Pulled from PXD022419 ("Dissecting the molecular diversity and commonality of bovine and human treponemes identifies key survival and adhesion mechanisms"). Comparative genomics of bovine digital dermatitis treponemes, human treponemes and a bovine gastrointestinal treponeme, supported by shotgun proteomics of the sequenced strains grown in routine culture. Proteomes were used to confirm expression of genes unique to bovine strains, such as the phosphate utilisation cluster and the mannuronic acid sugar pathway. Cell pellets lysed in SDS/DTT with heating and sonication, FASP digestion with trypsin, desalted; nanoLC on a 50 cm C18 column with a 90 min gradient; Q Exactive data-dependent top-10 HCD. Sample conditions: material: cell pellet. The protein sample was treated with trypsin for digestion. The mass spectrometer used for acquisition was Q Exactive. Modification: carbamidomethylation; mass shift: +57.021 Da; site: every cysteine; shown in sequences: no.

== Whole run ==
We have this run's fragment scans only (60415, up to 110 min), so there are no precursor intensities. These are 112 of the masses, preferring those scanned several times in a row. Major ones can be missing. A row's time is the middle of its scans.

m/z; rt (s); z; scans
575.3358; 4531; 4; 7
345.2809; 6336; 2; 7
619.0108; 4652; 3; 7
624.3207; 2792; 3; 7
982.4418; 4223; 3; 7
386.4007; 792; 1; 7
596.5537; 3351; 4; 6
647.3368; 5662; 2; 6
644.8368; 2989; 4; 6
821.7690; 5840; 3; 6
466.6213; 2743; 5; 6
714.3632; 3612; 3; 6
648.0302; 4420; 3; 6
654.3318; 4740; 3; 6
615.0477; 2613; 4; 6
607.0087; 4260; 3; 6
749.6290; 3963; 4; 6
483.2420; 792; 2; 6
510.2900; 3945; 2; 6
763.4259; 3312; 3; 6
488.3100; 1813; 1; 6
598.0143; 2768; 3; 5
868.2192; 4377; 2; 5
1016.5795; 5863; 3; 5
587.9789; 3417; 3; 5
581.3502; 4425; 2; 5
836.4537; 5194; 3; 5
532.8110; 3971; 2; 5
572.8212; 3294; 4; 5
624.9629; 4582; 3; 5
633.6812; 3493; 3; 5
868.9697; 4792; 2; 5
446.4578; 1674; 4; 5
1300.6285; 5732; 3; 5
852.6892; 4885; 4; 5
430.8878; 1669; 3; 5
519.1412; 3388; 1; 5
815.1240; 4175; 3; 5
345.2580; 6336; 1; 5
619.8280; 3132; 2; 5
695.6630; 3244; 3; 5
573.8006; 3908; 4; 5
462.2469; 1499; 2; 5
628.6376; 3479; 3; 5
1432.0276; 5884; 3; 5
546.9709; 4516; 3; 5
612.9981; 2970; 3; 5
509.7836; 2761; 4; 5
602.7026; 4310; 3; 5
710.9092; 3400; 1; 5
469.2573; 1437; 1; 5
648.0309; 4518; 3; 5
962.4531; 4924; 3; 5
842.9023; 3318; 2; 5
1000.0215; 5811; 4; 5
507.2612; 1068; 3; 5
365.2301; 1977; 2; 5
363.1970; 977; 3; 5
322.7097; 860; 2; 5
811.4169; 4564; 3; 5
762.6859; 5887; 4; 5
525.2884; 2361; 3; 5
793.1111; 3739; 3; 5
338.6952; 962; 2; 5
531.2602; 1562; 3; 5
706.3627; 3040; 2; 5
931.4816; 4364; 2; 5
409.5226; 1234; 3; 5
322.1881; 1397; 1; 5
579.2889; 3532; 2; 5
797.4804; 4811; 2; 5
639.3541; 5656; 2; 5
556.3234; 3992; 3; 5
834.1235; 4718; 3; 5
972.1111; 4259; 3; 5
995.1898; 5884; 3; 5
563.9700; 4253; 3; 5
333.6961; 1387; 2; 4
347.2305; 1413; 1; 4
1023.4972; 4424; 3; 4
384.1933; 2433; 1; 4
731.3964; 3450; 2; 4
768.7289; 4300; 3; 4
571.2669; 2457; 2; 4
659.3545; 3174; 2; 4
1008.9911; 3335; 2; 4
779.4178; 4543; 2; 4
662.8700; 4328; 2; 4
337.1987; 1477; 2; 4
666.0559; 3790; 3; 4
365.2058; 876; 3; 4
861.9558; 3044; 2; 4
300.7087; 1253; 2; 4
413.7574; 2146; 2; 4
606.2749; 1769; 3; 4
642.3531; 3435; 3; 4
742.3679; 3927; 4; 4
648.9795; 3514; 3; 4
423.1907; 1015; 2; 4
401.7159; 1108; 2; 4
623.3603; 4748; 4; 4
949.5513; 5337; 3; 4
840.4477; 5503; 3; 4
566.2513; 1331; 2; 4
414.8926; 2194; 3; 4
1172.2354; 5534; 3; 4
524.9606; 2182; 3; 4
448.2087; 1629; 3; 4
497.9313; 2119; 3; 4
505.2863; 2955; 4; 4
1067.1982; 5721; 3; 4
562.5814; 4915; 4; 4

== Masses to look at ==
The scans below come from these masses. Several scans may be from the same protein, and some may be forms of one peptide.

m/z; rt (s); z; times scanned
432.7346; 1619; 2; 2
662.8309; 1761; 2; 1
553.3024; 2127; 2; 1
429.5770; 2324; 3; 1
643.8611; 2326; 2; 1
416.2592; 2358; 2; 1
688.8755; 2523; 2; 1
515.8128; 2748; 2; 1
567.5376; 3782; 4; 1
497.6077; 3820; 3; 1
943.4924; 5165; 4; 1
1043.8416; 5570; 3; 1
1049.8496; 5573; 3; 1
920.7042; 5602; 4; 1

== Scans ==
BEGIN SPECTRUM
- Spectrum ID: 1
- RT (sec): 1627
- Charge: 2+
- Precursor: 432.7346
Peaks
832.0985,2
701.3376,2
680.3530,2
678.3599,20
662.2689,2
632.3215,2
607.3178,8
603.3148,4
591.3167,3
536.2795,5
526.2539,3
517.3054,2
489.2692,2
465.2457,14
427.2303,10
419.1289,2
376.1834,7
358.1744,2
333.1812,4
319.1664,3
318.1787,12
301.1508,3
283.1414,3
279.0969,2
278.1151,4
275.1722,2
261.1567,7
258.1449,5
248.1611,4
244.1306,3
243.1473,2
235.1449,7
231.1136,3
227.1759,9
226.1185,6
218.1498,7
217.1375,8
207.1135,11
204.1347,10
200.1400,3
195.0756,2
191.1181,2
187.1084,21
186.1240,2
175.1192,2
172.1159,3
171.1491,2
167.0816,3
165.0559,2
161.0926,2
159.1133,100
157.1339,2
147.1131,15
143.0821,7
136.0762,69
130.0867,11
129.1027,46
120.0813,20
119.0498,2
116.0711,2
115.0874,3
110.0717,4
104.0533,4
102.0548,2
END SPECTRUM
Call: SVAAAFGNK
Est. probability: 99%
Alternatives: none
Source protein: Putative threonine synthase (FUT82_09745, A0A0B7GSZ3, Treponema phagedenis)
Identified fragments:
a2: 159.1133
y1-H2O: 129.1027
b2: 187.1084
y7: 678.3599
imm F: 120.0813
y1: 147.1131
y4: 465.2457
y3: 318.1787
y1-NH3: 130.0867
y6: 607.3178
y2: 261.1567
int(AA): 143.0821
y5: 536.2795
b3: 258.1449
int(AA-CO): 115.0874
y3-NH3: 301.1508
y2-NH3: 244.1306
y2-H2O: 243.1473

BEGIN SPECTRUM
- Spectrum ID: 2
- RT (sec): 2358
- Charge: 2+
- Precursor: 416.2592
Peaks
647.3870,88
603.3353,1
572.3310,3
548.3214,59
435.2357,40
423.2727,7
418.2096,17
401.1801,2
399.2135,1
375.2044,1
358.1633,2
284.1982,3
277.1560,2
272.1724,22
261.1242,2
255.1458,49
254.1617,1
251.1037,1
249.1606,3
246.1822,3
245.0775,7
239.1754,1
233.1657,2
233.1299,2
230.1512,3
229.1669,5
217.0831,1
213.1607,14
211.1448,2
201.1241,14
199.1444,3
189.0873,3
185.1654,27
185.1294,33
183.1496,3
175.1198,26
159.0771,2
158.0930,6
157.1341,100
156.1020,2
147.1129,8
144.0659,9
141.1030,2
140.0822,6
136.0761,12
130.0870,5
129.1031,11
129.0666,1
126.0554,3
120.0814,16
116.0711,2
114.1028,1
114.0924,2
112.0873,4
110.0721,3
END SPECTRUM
Call: AIVIYPR
Est. probability: 85%
Alternatives: other (prob. 15%)
Source protein: Putative threonine synthase (FUT82_09745, A0A0B7GSZ3, Treponema phagedenis)
Identified fragments:
a2: 157.1341
y5: 647.3870
y4: 548.3214
y2-NH3: 255.1458
y3: 435.2357
b2: 185.1294
int(IV-CO): 185.1654
y1: 175.1198
y2: 272.1724
y3-NH3: 418.2096
int(IV): 213.1607
imm Y: 136.0761
y1-NH3: 158.0930
imm R-NH3: 112.0873
int(IY-CO): 249.1606
b3: 284.1982
int(YP-CO): 233.1299
int(IY): 277.1560
int(YP): 261.1242
y2-H2O: 254.1617

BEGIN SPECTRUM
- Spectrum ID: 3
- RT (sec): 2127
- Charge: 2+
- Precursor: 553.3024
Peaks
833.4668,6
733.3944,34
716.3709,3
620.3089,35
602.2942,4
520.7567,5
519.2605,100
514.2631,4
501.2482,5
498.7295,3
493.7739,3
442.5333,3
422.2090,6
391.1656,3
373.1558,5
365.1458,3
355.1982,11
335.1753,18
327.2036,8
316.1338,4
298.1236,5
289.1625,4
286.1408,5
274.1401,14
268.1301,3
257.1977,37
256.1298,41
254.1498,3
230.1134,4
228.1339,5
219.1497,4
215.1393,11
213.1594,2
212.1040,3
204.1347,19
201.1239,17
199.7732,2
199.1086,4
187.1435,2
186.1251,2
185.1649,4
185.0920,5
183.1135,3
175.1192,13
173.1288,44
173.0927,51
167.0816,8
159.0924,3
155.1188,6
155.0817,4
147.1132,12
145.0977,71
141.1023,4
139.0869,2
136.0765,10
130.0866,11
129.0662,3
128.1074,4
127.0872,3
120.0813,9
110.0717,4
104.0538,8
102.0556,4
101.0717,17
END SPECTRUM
Call: TATVLTPSMGK
Est. probability: 99%
Alternatives: none
Source protein: Putative threonine synthase (FUT82_09745, A0A0B7GSZ3, Treponema phagedenis)
Identified fragments:
y5: 519.2605
a2: 145.0977
b2: 173.0927
int(TV-CO): 173.1288
b3-H2O: 256.1298
y6: 620.3089
y7: 733.3944
y2: 204.1347
y3: 335.1753
int(TV): 201.1239
b3: 274.1401
y1: 147.1132
y1-NH3: 130.0866
int(LT): 215.1393
b4-H2O: 355.1982
int(PS-H2O): 167.0816
imm M: 104.0538
y4: 422.2090
int(TPS): 286.1408
int(PSMG): 373.1558
y5-H2O: 501.2482
int(PSM-H2O): 298.1236
int(PS): 185.0920
int(VL-CO): 185.1649
b2-H2O: 155.0817
int(PSM): 316.1338
int(TP): 199.1086
y6-H2O: 602.2942
y7-NH3: 716.3709
y10-H2O^2: 493.7739
int(TV-H2O): 183.1135
int(TPS-H2O): 268.1301
y2-H2O: 186.1251
int(LT-CO): 187.1435
int(VL): 213.1594

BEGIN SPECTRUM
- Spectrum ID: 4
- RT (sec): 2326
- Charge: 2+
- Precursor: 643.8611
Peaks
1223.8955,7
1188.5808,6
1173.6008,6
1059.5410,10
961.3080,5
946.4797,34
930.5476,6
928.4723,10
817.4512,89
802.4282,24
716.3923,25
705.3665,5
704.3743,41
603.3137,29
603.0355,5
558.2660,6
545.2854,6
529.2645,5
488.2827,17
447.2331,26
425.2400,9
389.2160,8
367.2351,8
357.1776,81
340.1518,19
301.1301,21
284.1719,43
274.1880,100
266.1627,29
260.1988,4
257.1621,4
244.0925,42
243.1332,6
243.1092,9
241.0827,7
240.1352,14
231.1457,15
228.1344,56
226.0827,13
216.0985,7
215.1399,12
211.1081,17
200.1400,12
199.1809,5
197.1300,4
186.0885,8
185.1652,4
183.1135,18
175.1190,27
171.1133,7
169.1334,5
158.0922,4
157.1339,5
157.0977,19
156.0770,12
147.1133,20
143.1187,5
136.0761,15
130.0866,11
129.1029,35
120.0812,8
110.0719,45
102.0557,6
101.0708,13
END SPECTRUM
Call: INEIIGTVYHK
Est. probability: 99%
Alternatives: none
Source protein: Putative threonine synthase (FUT82_09745, A0A0B7GSZ3, Treponema phagedenis)
Identified fragments:
y7: 817.4512
b3: 357.1776
b2: 228.1344
imm H: 110.0719
y2: 284.1719
int(NE): 244.0925
y6: 704.3743
y1-H2O: 129.1029
y2-H2O: 266.1627
y3: 447.2331
int(YH): 301.1301
y1: 147.1133
b3-NH3: 340.1518
b2-NH3: 211.1081
imm Y: 136.0761
int(NE-H2O): 226.0827
a2: 200.1400
int(EI-CO): 215.1399
y1-NH3: 130.0866
int(NE-CO): 216.0985
int(IG): 171.1133
y8: 930.5476
int(EI): 243.1332
imm E: 102.0557
int(IG-CO): 143.1187
Likely interfering peptide: VGGQETIDVDVR, 2+, precursor 644.33. Ions: b2 157.0977, y1 175.1190, y2 274.1880, y3 389.2160, y4 488.2827, y5 603.3137, y6 716.3923, y8 946.4797, y11 1188.5808

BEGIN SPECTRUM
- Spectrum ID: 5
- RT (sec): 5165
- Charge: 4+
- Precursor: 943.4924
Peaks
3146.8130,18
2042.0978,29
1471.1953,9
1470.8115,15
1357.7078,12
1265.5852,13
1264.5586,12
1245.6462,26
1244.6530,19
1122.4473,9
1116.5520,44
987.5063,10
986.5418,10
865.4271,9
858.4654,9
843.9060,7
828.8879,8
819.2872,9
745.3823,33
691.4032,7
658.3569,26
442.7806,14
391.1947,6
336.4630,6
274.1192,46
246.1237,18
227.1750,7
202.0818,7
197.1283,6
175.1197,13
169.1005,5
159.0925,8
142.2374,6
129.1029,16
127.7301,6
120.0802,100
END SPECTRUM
Call: SWILHLDENSSFSNVAGSLTAALLKEELSPAVSER
Est. probability: 90%
Alternatives: none
Source protein: Putative threonine synthase (FUT82_09745, A0A0B7GSZ3, Treponema phagedenis)
Identified fragments:
imm F: 120.0802
b2: 274.1192
y10: 1116.5520
y7: 745.3823
y20: 2042.0978
y11 iso1: 1245.6462
y6: 658.3569
y11: 1244.6530
a2: 246.1237
y13: 1470.8115
y1: 175.1197
b11-NH3: 1265.5852
y12: 1357.7078
y9: 987.5063
b15^2: 865.4271
y8: 858.4654
imm W: 159.0925
int(NS): 202.0818
int(IL): 227.1750
y3: 391.1947

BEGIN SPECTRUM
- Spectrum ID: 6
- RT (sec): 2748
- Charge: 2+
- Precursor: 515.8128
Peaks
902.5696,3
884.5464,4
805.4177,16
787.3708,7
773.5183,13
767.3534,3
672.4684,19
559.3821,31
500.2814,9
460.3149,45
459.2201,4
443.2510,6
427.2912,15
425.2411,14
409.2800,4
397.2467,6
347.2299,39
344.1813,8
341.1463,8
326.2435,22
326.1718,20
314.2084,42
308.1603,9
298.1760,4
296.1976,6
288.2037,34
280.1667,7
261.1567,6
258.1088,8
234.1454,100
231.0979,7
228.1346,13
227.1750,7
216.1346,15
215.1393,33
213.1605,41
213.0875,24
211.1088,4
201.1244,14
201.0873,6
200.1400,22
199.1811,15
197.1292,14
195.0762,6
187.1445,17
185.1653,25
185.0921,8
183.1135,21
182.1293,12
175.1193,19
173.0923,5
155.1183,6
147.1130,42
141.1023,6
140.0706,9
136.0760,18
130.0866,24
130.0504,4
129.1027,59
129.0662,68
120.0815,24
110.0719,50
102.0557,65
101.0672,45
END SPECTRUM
Call: GAETLVLISK
Est. probability: 99%
Alternatives: none
Source protein: Putative threonine synthase (FUT82_09745, A0A0B7GSZ3, Treponema phagedenis)
Identified fragments:
y2: 234.1454
b2: 129.0662
imm E: 102.0557
y1-H2O: 129.1027
y4: 460.3149
int(TLV): 314.2084
y1: 147.1130
y3: 347.2299
y5: 559.3821
y1-NH3: 130.0866
int(LVL): 326.2435
int(ETL-H2O): 326.1718
y6: 672.4684
int(TLVL): 427.2912
y2-H2O: 216.1346
y7: 773.5183
b4-H2O: 341.1463
int(ETL): 344.1813
b3: 258.1088
int(TLV-H2O): 296.1976
int(ETLV): 443.2510
y8-H2O: 884.5464

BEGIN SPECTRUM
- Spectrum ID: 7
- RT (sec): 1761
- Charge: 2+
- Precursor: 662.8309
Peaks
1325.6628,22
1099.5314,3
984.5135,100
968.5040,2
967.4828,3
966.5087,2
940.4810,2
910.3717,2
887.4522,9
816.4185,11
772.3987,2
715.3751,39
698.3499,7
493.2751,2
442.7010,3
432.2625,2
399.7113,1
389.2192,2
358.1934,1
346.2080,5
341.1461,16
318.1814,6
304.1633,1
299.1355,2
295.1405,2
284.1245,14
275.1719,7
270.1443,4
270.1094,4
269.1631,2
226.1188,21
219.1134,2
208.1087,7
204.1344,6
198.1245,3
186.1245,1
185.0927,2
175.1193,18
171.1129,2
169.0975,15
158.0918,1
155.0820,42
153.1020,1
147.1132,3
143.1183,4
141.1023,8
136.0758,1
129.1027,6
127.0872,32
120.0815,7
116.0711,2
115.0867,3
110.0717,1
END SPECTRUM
Call: GPADPATPSNIER
Est. probability: 99%
Alternatives: none
Source protein: Putative threonine synthase (FUT82_09745, A0A0B7GSZ3, Treponema phagedenis)
Identified fragments:
y9: 984.5135
b2: 155.0820
y6: 715.3751
a2: 127.0872
b3: 226.1188
y1: 175.1193
b4: 341.1461
int(PA): 169.0975
int(PAD): 284.1245
y7: 816.4185
y8: 887.4522
int(PA-CO): 141.1023
b3-H2O: 208.1087
y6-NH3: 698.3499
int(PAT): 270.1443
y9-NH3: 967.4828
a3: 198.1245
y10: 1099.5314
y9-H2O: 966.5087
int(PSN): 299.1355
int(PS): 185.0927
y2: 304.1633
y6^2: 358.1934
y7-H2O^2: 399.7113
y1-NH3: 158.0918

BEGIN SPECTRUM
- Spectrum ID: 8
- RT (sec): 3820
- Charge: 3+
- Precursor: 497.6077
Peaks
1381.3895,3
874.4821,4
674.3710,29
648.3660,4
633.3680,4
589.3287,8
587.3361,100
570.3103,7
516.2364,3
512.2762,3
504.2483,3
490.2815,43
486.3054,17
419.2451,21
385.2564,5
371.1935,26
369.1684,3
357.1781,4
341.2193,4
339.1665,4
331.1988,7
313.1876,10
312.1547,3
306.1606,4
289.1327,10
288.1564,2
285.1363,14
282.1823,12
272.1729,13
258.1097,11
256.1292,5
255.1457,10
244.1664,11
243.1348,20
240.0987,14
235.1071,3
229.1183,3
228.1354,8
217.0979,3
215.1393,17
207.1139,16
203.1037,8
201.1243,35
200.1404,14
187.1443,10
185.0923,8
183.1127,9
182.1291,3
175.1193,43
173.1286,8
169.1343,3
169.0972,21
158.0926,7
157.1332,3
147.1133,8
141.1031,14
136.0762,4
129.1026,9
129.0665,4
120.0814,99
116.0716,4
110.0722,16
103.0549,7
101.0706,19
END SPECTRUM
Call: LEQVFSISPALMR
Est. probability: 99%
Alternatives: none
Source protein: Putative threonine synthase (FUT82_09745, A0A0B7GSZ3, Treponema phagedenis)
Identified fragments:
y5: 587.3361
imm F: 120.0814
y1: 175.1193
y4: 490.2815
int(SI): 201.1243
y6: 674.3710
b3: 371.1935
int(PA): 169.0972
y3: 419.2451
b2: 243.1348
imm Q: 101.0706
a2: 215.1393
int(FS-CO): 207.1139
int(PA-CO): 141.1031
int(QV-CO): 200.1404
int(EQ-H2O): 240.0987
int(PAL): 282.1823
int(EQ): 258.1097
y2-NH3: 289.1327
int(SI-H2O): 183.1127
int(SI-CO): 173.1286
int(SP): 185.0923
int(QV): 228.1354
y5-NH3: 570.3103
y1-NH3: 158.0926
int(SPA): 256.1292
y8: 874.4821
int(EQV-H2O): 339.1665
y2: 306.1606
int(EQV): 357.1781
int(FS-H2O): 217.0979
int(EQVF): 504.2483
int(FS): 235.1071
int(SIS): 288.1564

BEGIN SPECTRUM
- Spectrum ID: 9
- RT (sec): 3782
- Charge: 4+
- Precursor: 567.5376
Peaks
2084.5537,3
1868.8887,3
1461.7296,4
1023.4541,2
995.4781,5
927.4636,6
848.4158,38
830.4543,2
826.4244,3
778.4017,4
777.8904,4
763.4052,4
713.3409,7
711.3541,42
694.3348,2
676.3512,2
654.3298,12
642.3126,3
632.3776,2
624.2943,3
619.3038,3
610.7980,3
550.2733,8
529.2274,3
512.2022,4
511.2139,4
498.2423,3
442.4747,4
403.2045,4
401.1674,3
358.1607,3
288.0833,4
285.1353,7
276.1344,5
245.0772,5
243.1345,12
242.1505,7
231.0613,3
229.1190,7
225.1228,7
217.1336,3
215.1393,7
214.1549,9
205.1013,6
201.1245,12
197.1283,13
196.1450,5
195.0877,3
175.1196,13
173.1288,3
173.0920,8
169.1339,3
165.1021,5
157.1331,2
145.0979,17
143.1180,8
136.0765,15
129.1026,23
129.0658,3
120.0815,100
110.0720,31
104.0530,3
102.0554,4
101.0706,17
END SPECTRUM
Call: QLDDGLFQLELFHGPTGSHR
Est. probability: 99%
Alternatives: none
Source protein: Putative threonine synthase (FUT82_09745, A0A0B7GSZ3, Treponema phagedenis)
Identified fragments:
imm F: 120.0815
y7: 711.3541
y8: 848.4158
imm H: 110.0720
a1: 101.0706
y1: 175.1196
int(LD-CO): 201.1245
int(LE): 243.1345
y6: 654.3298
a2: 214.1549
b2: 242.1505
int(FH): 285.1353
int(LD): 229.1190
int(LE-CO): 215.1393
b2-NH3: 225.1228
y9: 995.4781
int(FQ): 276.1344
y13-NH3: 1461.7296
imm E: 102.0554
b5-NH3: 512.2022
b5-H2O: 511.2139
int(DDG): 288.0833
b6: 642.3126
int(DD): 231.0613
int(HG): 195.0877
y11-NH3^2: 610.7980
b5: 529.2274
int(LDDG): 401.1674
y9^2: 498.2423
b17: 1868.8887
y11^2: 619.3038
b6-H2O: 624.2943
y7-NH3: 694.3348
Likely interfering peptide: TALDEIKTLYFGNRG, 3+, precursor 566.64. Ions: b2 173.0920, y4 403.2045, y5 550.2733, y6 713.3409, y7 826.4244, y8 927.4636

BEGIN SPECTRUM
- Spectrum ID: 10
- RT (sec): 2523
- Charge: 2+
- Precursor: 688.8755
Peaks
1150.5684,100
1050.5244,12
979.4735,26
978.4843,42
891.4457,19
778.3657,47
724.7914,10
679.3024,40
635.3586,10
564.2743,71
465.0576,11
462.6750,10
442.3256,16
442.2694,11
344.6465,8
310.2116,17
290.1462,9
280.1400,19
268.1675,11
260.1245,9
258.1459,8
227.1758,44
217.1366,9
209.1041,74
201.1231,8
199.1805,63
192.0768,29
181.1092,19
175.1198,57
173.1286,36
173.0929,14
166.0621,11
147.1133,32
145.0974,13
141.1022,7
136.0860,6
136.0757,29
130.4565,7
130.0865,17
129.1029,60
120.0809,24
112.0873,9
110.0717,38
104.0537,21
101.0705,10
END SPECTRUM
Call: ILTASLVDNSSTR
Est. probability: 99%
Alternatives: none
Source protein: Cyclophilin-like domain-containing protein (TPHV1_260001, A0A0B7GWU5, Treponema phagedenis)
Identified fragments:
y11: 1150.5684
y5: 564.2743
a2: 199.1805
y1: 175.1198
y7: 778.3657
b2: 227.1758
y9: 978.4843
y6: 679.3024
int(SL-CO): 173.1286
y8: 891.4457
b3-H2O: 310.2116
int(TA): 173.0929
int(TA-CO): 145.0974
int(TAS): 260.1245
imm R-NH3: 112.0873
int(SL): 201.1231

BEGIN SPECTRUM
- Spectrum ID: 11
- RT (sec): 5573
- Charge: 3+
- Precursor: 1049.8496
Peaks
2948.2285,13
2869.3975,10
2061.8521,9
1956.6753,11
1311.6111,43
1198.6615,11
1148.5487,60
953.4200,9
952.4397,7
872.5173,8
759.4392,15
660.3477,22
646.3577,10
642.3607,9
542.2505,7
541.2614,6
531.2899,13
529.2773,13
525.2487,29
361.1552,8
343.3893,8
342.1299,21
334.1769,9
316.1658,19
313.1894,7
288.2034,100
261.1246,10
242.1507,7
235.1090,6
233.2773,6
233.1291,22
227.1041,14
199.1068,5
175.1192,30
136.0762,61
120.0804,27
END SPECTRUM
Call: VSFLQALLSCM[Oxidation]PEDGGLYVPYEEQDLR with an M+2 precursor
Est. probability: 90%
Alternatives: none
Source protein: Putative threonine synthase (FUT82_09745, A0A0B7GSZ3, Treponema phagedenis)
Identified fragments:
y2: 288.2034
imm Y: 136.0762
y9: 1148.5487
y10: 1311.6111
y1: 175.1192
y8^2: 525.2487
imm F: 120.0804
int(PY-CO): 233.1291
int(PED): 342.1299
b3-H2O: 316.1658
b7: 759.4392
int(PE): 227.1041
y4: 531.2899
int(PY): 261.1246
b6: 646.3577
b3: 334.1769
b8: 872.5173
int(LSC): 361.1552
int(LQ): 242.1507
int(LQA): 313.1894
y7: 952.4397
int(SF): 235.1090
int(PE-CO): 199.1068

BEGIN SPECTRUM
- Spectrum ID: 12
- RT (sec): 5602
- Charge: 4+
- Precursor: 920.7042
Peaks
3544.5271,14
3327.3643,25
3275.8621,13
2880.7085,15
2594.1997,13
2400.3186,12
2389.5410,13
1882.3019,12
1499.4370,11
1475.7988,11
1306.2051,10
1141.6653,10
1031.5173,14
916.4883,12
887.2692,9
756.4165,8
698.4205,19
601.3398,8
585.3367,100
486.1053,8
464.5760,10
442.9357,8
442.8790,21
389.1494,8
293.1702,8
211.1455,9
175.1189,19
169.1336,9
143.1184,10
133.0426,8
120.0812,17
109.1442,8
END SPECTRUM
Call: LPVSGFITDATASLTSDVHGFCVCLDSMIPLAER
Est. probability: 60%
Alternatives: other (prob. 40%)
Source protein: Putative threonine synthase (FUT82_09745, A0A0B7GSZ3, Treponema phagedenis), if the peptide is right
Identified fragments:
y5: 585.3367
y6: 698.4205
y1: 175.1189
imm F: 120.0812
y9: 1031.5173
y8: 916.4883
b2: 211.1455
y5^2: 293.1702
imm C(cam): 133.0426
int(CLD): 389.1494
b6: 601.3398

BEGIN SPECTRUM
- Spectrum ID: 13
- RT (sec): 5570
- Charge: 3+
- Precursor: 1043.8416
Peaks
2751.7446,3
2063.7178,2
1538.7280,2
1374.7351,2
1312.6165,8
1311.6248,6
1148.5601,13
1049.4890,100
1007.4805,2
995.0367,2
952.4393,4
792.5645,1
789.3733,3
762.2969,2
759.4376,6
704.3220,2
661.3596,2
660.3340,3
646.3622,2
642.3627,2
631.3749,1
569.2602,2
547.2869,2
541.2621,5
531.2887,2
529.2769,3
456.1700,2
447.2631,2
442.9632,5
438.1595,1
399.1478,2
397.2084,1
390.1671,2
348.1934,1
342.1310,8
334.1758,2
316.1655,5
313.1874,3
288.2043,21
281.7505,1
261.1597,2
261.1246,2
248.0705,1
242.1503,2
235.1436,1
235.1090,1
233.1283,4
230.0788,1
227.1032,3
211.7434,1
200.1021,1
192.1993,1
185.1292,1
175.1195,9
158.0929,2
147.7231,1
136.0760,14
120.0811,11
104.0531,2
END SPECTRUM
Call: VSFLQALLSCMPEDGGLYVPYEEQDLR
Est. probability: 99%
Alternatives: none
Source protein: Putative threonine synthase (FUT82_09745, A0A0B7GSZ3, Treponema phagedenis)
Identified fragments:
y8: 1049.4890
y2: 288.2043
imm Y: 136.0760
y9: 1148.5601
imm F: 120.0811
y1: 175.1195
int(PED): 342.1310
b7: 759.4376
y10: 1311.6248
b3-H2O: 316.1655
int(PY-CO): 233.1283
y7: 952.4393
y5: 660.3340
int(PE): 227.1032
y6: 789.3733
int(LQA): 313.1874
int(PEDGGL): 569.2602
y13: 1538.7280
int(PEDGG): 456.1700
y4: 531.2887
int(LQ): 242.1503
int(PYEEQD): 762.2969
imm M: 104.0531
b3: 334.1758
int(FL): 261.1597
b6: 646.3622
int(PY): 261.1246
b4: 447.2631
y1-NH3: 158.0929
int(PYE): 390.1671
int(SC): 248.0705
int(SFL): 348.1934
int(AL): 185.1292
int(QA): 200.1021
int(SF): 235.1090
int(DGG): 230.0788

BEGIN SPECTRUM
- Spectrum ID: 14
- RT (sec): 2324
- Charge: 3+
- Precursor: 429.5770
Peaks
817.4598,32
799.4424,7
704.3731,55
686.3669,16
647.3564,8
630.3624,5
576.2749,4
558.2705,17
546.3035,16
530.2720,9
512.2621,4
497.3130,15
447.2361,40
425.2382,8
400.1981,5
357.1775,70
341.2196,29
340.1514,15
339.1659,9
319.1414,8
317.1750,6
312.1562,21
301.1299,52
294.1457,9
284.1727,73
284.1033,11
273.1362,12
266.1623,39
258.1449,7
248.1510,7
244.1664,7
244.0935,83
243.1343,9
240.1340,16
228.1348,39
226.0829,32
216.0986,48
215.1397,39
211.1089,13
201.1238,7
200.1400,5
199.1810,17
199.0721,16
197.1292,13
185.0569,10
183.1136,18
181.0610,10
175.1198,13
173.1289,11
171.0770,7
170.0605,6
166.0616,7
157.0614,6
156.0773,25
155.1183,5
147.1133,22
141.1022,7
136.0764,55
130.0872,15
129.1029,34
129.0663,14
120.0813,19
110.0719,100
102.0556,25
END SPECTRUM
Same neutral mass as scan 4, at another charge and at about the same time. Recurring here: that scan's b2, b3, y1, y2, y3, y6 and y7.
Call: INEIIGTVYHK
Est. probability: 99%
Alternatives: none
Source protein: Putative threonine synthase (FUT82_09745, A0A0B7GSZ3, Treponema phagedenis)
Identified fragments:
imm H: 110.0719
int(NE): 244.0935
y2: 284.1727
b3: 357.1775
imm Y: 136.0764
y6: 704.3731
int(YH): 301.1299
int(NE-CO): 216.0986
y3: 447.2361
y2-H2O: 266.1623
int(EI-CO): 215.1397
b2: 228.1348
y1-H2O: 129.1029
int(NE-H2O): 226.0829
y7: 817.4598
imm E: 102.0556
y1: 147.1133
int(TV-H2O): 183.1136
y6-H2O: 686.3669
y4: 546.3035
int(GTV-H2O): 240.1340
b3-NH3: 340.1514
y1-NH3: 130.0872
b2-NH3: 211.1089
int(YH-CO): 273.1362
int(TV-CO): 173.1289
b3-H2O: 339.1659
int(EI): 243.1343
y5: 647.3564
y7-H2O: 799.4424
int(GTV): 258.1449
int(TV): 201.1238
int(VYH): 400.1981
a2: 200.1400

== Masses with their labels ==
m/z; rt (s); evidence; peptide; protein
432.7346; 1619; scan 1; SVAAAFGNK; Putative threonine synthase (A0A0B7GSZ3)
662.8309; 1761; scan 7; GPADPATPSNIER; Putative threonine synthase (A0A0B7GSZ3)
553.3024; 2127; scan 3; TATVLTPSMGK; Putative threonine synthase (A0A0B7GSZ3)
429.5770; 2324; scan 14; INEIIGTVYHK; Putative threonine synthase (A0A0B7GSZ3)
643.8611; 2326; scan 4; INEIIGTVYHK; Putative threonine synthase (A0A0B7GSZ3)
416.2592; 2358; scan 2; AIVIYPR; Putative threonine synthase (A0A0B7GSZ3)
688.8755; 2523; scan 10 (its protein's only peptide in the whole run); ILTASLVDNSSTR; Cyclophilin-like domain-containing protein (A0A0B7GWU5) (rests on one peptide)
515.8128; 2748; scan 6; GAETLVLISK; Putative threonine synthase (A0A0B7GSZ3)
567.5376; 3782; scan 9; QLDDGLFQLELFHGPTGSHR; Putative threonine synthase (A0A0B7GSZ3)
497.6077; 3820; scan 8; LEQVFSISPALMR; Putative threonine synthase (A0A0B7GSZ3)
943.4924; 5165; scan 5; SWILHLDENSSFSNVAGSLTAALLKEELSPAVSER; Putative threonine synthase (A0A0B7GSZ3)
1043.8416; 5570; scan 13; VSFLQALLSCMPEDGGLYVPYEEQDLR; Putative threonine synthase (A0A0B7GSZ3)
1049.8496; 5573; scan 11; VSFLQALLSCM[Oxidation]PEDGGLYVPYEEQDLR with an M+2 precursor; Putative threonine synthase (A0A0B7GSZ3)
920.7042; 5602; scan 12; LPVSGFITDATASLTSDVHGFCVCLDSMIPLAER (uncertain); Putative threonine synthase (A0A0B7GSZ3), if the peptide is right

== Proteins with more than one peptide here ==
- Scans 1, 2, 3, 4, 5, 6, 7, 8, 9, 11, 13 and 14: 10 peptides of Putative threonine synthase (FUT82_09745, A0A0B7GSZ3, Treponema phagedenis). These scans cover residues 13-74, 89-108, 129-139, 143-151, 156-162, 301-326, 339-349 and 375-384 of its 437 residues. Scan 12 may belong here too.